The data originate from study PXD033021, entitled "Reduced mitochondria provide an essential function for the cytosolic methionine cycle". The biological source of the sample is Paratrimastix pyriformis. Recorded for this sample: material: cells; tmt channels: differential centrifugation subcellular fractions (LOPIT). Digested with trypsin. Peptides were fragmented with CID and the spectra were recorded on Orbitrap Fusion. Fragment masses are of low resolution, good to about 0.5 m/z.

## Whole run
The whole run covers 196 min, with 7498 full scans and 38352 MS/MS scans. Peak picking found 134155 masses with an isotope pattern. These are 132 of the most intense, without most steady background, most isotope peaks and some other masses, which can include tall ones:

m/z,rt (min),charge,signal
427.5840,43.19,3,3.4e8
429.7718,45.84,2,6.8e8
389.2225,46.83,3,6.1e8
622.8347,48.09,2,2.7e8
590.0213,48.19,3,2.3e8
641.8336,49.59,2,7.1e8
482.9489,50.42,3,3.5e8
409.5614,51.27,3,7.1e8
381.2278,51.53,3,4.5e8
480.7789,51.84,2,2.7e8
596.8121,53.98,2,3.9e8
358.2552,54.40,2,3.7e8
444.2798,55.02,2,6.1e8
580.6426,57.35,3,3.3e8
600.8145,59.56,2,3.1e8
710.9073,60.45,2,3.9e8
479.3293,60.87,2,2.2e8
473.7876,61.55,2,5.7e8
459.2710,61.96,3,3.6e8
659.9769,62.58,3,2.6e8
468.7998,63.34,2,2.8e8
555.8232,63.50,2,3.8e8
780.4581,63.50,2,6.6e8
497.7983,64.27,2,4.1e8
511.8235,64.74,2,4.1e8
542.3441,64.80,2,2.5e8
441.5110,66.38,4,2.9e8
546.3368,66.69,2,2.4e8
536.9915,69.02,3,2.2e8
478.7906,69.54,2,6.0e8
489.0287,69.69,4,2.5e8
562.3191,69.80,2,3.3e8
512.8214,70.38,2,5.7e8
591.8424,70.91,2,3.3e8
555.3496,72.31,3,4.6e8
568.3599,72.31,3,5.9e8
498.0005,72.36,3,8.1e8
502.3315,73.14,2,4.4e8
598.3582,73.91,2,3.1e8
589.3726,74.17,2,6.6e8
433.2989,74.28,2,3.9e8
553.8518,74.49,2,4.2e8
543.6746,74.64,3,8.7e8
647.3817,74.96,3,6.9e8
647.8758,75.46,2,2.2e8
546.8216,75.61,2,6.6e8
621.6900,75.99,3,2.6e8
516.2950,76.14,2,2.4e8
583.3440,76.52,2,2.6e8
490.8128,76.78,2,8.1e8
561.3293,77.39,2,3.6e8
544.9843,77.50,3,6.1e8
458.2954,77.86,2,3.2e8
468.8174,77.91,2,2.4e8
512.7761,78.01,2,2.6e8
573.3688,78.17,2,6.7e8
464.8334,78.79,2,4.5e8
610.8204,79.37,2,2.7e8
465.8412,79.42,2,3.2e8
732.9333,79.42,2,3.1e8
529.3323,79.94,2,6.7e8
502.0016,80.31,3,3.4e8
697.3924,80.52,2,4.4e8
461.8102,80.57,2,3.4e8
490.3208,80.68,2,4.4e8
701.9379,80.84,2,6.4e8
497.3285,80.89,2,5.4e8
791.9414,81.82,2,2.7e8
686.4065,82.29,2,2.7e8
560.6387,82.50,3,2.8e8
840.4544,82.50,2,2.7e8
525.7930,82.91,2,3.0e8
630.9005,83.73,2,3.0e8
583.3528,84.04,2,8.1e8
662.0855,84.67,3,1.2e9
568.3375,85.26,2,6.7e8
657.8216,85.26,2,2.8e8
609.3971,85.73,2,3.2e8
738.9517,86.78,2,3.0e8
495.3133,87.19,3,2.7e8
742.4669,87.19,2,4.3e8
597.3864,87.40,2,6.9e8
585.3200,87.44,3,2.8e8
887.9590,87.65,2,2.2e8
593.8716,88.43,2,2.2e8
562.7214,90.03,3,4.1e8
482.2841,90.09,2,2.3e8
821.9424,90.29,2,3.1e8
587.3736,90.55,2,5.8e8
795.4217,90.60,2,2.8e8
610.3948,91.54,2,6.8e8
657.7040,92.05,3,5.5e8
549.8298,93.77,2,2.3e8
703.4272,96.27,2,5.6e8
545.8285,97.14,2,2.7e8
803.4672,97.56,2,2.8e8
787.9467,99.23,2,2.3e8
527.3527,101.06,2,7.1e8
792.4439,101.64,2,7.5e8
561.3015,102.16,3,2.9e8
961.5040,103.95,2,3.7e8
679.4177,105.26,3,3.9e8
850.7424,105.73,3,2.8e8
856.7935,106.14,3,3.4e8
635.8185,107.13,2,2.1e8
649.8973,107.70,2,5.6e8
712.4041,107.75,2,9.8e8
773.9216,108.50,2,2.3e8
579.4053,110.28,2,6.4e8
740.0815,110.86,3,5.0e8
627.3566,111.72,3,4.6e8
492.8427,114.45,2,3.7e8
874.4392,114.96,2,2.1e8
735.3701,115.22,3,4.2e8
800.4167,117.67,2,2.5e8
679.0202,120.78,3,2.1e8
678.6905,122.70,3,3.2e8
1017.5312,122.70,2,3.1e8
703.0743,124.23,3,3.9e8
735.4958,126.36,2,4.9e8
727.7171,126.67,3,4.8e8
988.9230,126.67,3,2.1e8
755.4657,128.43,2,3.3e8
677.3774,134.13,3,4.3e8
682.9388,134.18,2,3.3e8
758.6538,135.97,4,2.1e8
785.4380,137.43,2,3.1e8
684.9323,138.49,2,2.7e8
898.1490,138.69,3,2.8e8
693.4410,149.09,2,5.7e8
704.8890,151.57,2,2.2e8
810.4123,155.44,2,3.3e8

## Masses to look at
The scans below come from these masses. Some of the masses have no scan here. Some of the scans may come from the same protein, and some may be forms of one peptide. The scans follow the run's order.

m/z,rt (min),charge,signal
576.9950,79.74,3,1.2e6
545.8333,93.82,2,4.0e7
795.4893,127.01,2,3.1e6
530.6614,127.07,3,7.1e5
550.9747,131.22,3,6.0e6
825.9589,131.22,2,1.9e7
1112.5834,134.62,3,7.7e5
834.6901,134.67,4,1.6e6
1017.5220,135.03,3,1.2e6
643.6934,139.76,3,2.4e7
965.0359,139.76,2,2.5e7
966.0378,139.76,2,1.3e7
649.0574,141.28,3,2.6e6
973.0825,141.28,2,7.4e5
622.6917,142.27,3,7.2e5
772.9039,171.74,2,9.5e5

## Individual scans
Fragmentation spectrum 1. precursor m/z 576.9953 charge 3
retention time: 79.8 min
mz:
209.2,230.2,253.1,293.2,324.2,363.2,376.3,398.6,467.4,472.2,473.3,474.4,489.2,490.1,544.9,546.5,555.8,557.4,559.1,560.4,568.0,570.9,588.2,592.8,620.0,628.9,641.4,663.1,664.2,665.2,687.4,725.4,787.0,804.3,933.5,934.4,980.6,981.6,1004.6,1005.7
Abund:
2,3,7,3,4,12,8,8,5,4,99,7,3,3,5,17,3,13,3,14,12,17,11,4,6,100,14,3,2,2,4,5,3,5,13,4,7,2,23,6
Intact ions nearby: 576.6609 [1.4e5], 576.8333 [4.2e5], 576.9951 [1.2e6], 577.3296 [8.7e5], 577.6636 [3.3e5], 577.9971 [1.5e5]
Ions assigned: y1 +K[+229.1629] (376.3), y2 +P (473.3), y3 +D (588.2), y4 +H (725.4), y4++ (363.2), y5++ +A (398.6), y7++ +YE (544.9), b4 (641.4), b5 +Y (804.3), b6 +E (933.5), b6++ (467.4), b7 +A (1004.6), b9++ +HD (628.9), y2 isotope (474.4), b6 isotope (934.4), b7 isotope (1005.7)
Suggested sequence: [+229.1629]-LNLAYEAHDPK[+229.1629]
Conf.: firm, 99%

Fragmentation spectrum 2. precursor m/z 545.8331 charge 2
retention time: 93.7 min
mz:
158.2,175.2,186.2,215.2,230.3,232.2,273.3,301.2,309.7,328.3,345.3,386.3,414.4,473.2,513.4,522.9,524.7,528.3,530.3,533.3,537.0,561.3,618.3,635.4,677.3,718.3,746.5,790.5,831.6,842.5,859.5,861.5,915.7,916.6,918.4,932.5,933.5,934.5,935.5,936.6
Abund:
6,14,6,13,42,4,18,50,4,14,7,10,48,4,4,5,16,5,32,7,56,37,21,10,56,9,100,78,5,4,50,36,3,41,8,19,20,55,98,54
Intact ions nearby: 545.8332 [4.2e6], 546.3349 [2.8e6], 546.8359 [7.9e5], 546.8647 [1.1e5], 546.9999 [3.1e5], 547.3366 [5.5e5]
Ions assigned: y1 +R (175.2), y2 +G (232.2), y3 +L (345.3), y4 +Q (473.2), y5 +G (530.3), y6 +F (677.3), y7 +L (790.5), b1 +[+229.1629]-A (301.2), b2 +L (414.4), b3 +F (561.3), b4 +G (618.3), b5 +Q (746.5), b6 +L (859.5), b7 +G (916.6), y1-NH3 (158.2), y2-NH3 (215.2), y3-NH3 (328.3), y5-NH3 (513.4), b6-NH3 (842.5), a1 (273.3), a2 (386.3), a3 (533.3), a6 (831.6), precursor-H2O++ (537.0)
Suggested sequence: [+229.1629]-ALFGQLGR
Conf.: firm, 99%

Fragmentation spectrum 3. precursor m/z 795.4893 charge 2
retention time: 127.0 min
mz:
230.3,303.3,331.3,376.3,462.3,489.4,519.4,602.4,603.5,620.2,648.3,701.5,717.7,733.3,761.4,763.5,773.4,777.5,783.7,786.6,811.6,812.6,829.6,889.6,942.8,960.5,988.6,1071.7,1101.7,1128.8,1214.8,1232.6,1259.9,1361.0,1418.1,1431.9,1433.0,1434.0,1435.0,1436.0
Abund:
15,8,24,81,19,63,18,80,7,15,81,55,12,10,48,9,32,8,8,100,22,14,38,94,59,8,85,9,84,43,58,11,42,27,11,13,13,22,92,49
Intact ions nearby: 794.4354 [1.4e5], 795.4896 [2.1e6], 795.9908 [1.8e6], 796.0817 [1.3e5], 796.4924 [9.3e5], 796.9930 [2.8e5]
Ions assigned: y1 +K[+229.1629] (376.3), y2 +L (489.4), y3 +L (602.4), y4 +V (701.5), y5 +Q (829.6), y6 +L (942.8), y7 +E (1071.7), y8 +G (1128.8), y9 +M (1259.9), b1 +[+229.1629]-T (331.3), b2 +M (462.3), b3 +G (519.4), b4 +E (648.3), b5 +L (761.4), b6 +Q (889.6), b7 +V (988.6), b8 +L (1101.7), b9 +L (1214.8), y5-H2O (811.6), a1 (303.3), a4 (620.2), a7 (960.5), precursor-H2O++ (786.6), y3 isotope (603.5), y5-H2O isotope (812.6)
Suggested sequence: [+229.1629]-TMGELQVLLK[+229.1629]
Conf.: firm, 99%

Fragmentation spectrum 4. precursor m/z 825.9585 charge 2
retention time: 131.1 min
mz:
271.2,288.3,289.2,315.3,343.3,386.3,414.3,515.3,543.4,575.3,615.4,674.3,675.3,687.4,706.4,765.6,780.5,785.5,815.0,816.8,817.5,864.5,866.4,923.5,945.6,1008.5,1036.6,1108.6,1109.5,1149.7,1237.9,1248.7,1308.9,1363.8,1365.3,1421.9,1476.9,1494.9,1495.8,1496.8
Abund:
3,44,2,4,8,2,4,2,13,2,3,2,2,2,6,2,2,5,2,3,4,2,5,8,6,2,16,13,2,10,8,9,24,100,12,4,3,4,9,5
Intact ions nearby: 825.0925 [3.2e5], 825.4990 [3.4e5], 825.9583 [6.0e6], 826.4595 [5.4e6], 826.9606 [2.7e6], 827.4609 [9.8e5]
Ions assigned: y2 +LR (288.3), y5 +LVD (615.4), y7 +GI (785.5), y8 +C[+57.0215] (945.6), y9 +Y (1108.6), y10 +E (1237.9), y11 +A (1308.9), b1 +[+229.1629]-I (343.3), b2 +A (414.3), b3 +E (543.4), b4 +Y (706.4), b5 +C[+57.0215] (866.4), b6 +G (923.5), b7 +I (1036.6), b8 +L (1149.7), b9 +V (1248.7), b10 +D (1363.8), b11 +L (1476.9), y2-NH3 (271.2), a1 (315.3), a3 (515.3), a7 (1008.5), y9 isotope (1109.5)
Suggested sequence: [+229.1629]-IAEYC[+57.0215]GILVDLR
Conf.: firm, 99%

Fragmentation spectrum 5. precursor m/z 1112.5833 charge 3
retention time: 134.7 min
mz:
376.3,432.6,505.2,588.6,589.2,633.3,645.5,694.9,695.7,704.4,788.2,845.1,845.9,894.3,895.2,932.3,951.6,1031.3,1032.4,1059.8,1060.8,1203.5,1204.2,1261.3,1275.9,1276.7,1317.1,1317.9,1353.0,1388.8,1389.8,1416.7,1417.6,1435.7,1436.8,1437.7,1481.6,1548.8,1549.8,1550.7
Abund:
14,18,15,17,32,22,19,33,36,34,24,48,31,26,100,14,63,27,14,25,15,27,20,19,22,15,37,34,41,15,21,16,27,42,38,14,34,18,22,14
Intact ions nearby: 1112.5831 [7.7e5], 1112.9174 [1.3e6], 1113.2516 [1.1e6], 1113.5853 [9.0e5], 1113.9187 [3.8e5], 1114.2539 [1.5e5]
Ions assigned: y1 +K[+229.1629] (376.3), y2 +E (505.2), y3 +Q (633.3), y4 +A (704.4), y7 +QNL (1059.8), y9 +SE (1275.9), y10 +C[+57.0215] (1435.7), y11 +I (1548.8), b6++ (589.2), b7++ +L (645.5), b8 +V (1388.8), b8++ (694.9), b9++ +W (788.2), b10++ +N (845.1), b11++ +V (894.3), b13++ +IC[+57.0215] (1031.3), b16++ +SEQ (1203.5), b18++ +NL (1317.1), b20++ +AQ (1416.7), y7 isotope (1060.8), y9 isotope (1276.7), y10 isotope (1436.8)
Suggested sequence: [+229.1629]-K[+229.1629]C[+57.0215]DQADLVWNVIC[+57.0215]SEQNLAQEK[+229.1629]
Conf.: firm, 99%

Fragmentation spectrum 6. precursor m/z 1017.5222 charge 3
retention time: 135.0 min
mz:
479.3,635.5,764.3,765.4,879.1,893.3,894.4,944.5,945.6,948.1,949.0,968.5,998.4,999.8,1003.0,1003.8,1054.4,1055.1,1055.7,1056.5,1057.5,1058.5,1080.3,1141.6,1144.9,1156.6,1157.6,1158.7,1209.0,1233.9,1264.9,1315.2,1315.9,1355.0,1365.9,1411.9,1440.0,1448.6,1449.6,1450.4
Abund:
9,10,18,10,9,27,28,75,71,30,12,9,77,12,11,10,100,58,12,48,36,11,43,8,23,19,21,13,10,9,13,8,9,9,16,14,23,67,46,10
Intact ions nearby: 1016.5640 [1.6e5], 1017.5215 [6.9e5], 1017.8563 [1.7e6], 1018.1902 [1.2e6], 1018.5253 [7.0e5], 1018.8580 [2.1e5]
Ions assigned: y8 (944.5), y10 +PD (1156.6), y17++ (998.4), y20++ +EEY (1209.0), b4 (635.5), b5 +E (764.3), b6 +E (893.3), b7 +Y (1056.5), b14++ (948.1), b16++ +PD (1054.4), a3 (479.3), b5 isotope (765.4), b7 isotope (1057.5)
Suggested sequence: [+229.1629]-GGYQEEYPPLYVLRPDGSTLYTFR
Conf.: good, 90%

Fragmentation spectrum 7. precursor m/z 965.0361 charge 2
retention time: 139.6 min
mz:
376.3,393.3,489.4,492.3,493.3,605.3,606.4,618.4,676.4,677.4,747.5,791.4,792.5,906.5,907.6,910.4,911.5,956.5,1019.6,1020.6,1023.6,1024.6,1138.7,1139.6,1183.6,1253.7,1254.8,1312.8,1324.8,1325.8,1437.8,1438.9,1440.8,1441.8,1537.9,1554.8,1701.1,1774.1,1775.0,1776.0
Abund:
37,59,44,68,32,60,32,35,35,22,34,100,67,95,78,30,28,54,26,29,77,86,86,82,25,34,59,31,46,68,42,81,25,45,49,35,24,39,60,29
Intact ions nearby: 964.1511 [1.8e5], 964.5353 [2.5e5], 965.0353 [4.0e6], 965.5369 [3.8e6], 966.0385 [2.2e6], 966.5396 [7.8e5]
Ions assigned: y1 +K[+229.1629] (376.3), y2 +L (489.4), y3 +E (618.4), y4 +E (747.5), y5 +Y (910.4), y6 +L (1023.6), y7 +D (1138.7), y8 +D (1253.7), y9 +A (1324.8), y10 +L (1437.8), b1 +[+229.1629]-Y (393.3), b2 +V (492.3), b3 +L (605.3), b4 +A (676.4), b5 +D (791.4), b6 +D (906.5), b7 +L (1019.6), b10 +YEE (1440.8), precursor-H2O++ (956.5), b3 isotope (606.4)
Suggested sequence: [+229.1629]-YVLADDLYEELK[+229.1629]
Conf.: firm, 99%

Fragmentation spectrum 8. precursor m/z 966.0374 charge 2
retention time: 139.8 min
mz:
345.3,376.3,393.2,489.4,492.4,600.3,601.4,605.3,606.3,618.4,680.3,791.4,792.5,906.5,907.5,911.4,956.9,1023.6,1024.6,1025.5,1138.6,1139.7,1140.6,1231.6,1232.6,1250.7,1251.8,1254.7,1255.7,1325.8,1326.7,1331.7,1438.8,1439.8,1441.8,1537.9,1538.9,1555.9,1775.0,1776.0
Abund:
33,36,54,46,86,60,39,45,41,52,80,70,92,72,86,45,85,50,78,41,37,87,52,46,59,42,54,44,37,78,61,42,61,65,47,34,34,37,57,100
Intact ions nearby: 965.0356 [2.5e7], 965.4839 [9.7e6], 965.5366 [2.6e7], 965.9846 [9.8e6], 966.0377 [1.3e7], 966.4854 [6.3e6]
Ions assigned: y1 +K[+229.1629] (376.3), y2 +L (489.4), y3 +E (618.4), y6 +LYE (1023.6), y7 +D (1138.6), b1 +[+229.1629]-Y (393.2), b2 +V (492.4), b3 +L (605.3), b5 +AD (791.4), b6 +D (906.5)
Suggested sequence: [+229.1629]-YVLADDLYEELK[+229.1629] isolated at M+2
Conf.: firm, 99%

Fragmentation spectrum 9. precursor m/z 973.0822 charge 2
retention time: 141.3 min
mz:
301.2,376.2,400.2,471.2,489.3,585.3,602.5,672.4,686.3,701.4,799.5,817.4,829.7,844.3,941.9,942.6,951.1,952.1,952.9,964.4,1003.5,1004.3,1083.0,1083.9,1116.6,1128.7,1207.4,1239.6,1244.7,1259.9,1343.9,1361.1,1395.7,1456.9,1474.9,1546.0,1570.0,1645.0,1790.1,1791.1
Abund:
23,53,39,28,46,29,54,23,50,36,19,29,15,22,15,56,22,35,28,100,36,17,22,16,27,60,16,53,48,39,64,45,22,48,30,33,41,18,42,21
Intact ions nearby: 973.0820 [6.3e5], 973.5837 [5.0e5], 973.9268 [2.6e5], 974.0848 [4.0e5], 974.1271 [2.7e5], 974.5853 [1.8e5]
Compared with scan 3, the neutral mass is about 355.19 Da heavier. The peaks in common include that scan's y1, y2, y3, y4, y5, y6, y8 and y9. Shifted by that mass: scan 3's b1 to 686.3 (b5 here), b2 to 817.4 (b6 here), b4 to 1003.5 (b8 here), b5 to 1116.6 (b9 here), b6 to 1244.7 (b10 here).
Ions assigned: y1 +K[+229.1629] (376.2), y2 +L (489.3), y3 +L (602.5), y4 +V (701.4), y5 +Q (829.7), y6 +L (942.6), y8 +GE (1128.7), y9 +M (1259.9), y10 +T (1361.1), y11 +N (1474.9), y12 +A (1546.0), y13 +V (1645.0), b1 +[+229.1629]-A (301.2), b2 +V (400.2), b3 +A (471.2), b4 +N (585.3), b5 +T (686.3), b6 +M (817.4), b8 +GE (1003.5), b9 +L (1116.6), b10 +Q (1244.7), b11 +V (1343.9), b12 +L (1456.9), b13 +L (1570.0), b6-H2O (799.5), precursor-H2O++ (964.4)
Suggested sequence: [+229.1629]-AVANTMGELQVLLK[+229.1629]
Conf.: firm, 99%

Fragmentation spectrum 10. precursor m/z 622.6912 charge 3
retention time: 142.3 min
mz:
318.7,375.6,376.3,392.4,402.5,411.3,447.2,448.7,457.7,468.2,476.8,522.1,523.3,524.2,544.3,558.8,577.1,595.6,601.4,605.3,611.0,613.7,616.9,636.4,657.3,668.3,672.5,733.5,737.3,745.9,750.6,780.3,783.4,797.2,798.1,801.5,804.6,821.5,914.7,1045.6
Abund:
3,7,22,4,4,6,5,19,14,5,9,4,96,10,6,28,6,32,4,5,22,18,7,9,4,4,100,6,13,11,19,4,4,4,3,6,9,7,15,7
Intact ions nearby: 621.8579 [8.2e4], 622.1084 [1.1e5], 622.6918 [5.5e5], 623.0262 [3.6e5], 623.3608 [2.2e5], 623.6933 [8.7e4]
Ions assigned: y1 +K[+229.1629] (376.3), y2 +M[+15.9949] (523.3), y3 +I (636.4), y3++ (318.7), y4 +N (750.6), y5 +A (821.5), y5++ (411.3), y6++ +M (476.8), y8++ +SI (577.1), y9++ +G (605.3), b3 +[+229.1629]-NSI (544.3), b4 +L (657.3), b6 +GS (801.5), b7++ +I (457.7), b8 +M (1045.6), b9++ +A (558.8), b11++ +NI (672.5), b12++ +M[+15.9949] (745.9), y4-NH3 (733.5), b6-H2O (783.4), b6-H2O++ (392.4), b7-H2O++ (448.7), y2 isotope (524.2)
Suggested sequence: [+229.1629]-NSILGSIMANIM[+15.9949]K[+229.1629]
Conf.: firm, 99%

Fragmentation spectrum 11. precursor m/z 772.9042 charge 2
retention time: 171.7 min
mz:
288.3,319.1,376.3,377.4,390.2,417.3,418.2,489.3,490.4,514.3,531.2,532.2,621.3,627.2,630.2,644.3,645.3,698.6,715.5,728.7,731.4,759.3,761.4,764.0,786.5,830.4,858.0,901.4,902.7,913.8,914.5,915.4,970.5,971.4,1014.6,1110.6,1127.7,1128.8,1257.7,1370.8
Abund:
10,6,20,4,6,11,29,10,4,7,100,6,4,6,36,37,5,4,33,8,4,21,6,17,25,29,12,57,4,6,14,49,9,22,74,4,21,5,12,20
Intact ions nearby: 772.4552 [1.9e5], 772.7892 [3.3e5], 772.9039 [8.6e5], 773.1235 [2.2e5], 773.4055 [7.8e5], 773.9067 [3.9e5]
Ions assigned: y2 +LR (288.3), y3 +E (417.3), y5 +LN (644.3), y6 +A (715.5), y7 +A (786.5), y8 +E (915.4), y9 +V (1014.6), y10 +L (1127.7), b2 +[+42.0106]-M[+15.9949]E (319.1), b3 +V (418.2), b5 +LV (630.2), b6 +E (759.3), b7 +A (830.4), b8 +A (901.4), b11 +LNE (1257.7), b12 +L (1370.8), y5-NH3 (627.2), a3 (390.2), a6 (731.4), b4 or y4 (531.2), precursor-H2O++ (764.0), y5 isotope (645.3), y10 isotope (1128.8)
Suggested sequence: [+42.0106]-M[+15.9949]EVLVEAALNELR
Conf.: firm, 99%

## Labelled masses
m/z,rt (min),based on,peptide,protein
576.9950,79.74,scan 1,[+229.1629]-LNLAYEAHDPK[+229.1629],arginine--tRNA ligase (A0ABQ8UKX4)
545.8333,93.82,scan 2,[+229.1629]-ALFGQLGR,arginine--tRNA ligase (A0ABQ8UKX4)
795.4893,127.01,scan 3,[+229.1629]-TMGELQVLLK[+229.1629],arginine--tRNA ligase (A0ABQ8UKX4)
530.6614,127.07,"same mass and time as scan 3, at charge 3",[+229.1629]-TMGELQVLLK[+229.1629],arginine--tRNA ligase (A0ABQ8UKX4)
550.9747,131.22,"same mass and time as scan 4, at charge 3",[+229.1629]-IAEYC[+57.0215]GILVDLR,arginine--tRNA ligase (A0ABQ8UKX4)
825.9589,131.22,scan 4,[+229.1629]-IAEYC[+57.0215]GILVDLR,arginine--tRNA ligase (A0ABQ8UKX4)
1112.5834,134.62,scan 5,[+229.1629]-K[+229.1629]C[+57.0215]DQADLVWNVIC[+57.0215]SEQNLAQEK[+229.1629],arginine--tRNA ligase (A0ABQ8UKX4)
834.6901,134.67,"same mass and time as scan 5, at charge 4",[+229.1629]-K[+229.1629]C[+57.0215]DQADLVWNVIC[+57.0215]SEQNLAQEK[+229.1629],arginine--tRNA ligase (A0ABQ8UKX4)
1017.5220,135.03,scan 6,[+229.1629]-GGYQEEYPPLYVLRPDGSTLYTFR,arginine--tRNA ligase (A0ABQ8UKX4)
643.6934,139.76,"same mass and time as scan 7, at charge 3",[+229.1629]-YVLADDLYEELK[+229.1629],arginine--tRNA ligase (A0ABQ8UKX4)
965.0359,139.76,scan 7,[+229.1629]-YVLADDLYEELK[+229.1629],arginine--tRNA ligase (A0ABQ8UKX4)
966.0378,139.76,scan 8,[+229.1629]-YVLADDLYEELK[+229.1629] isolated at M+2,arginine--tRNA ligase (A0ABQ8UKX4)
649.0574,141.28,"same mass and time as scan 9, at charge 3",[+229.1629]-AVANTMGELQVLLK[+229.1629],arginine--tRNA ligase (A0ABQ8UKX4)
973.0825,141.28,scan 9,[+229.1629]-AVANTMGELQVLLK[+229.1629],arginine--tRNA ligase (A0ABQ8UKX4)
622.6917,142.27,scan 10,[+229.1629]-NSILGSIMANIM[+15.9949]K[+229.1629],arginine--tRNA ligase (A0ABQ8UKX4)
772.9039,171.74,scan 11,[+42.0106]-M[+15.9949]EVLVEAALNELR,arginine--tRNA ligase (A0ABQ8UKX4)

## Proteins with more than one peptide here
- Scans 1, 2, 3, 4, 5, 6, 7, 8, 9, 10 and 11: 10 peptides of arginine--tRNA ligase (PAPYR_3916, A0ABQ8UKX4). These scans cover residues 1-21, 146-158, 206-219, 254-265, 291-301, 389-412, 420-441 and 479-490 of its 729 residues.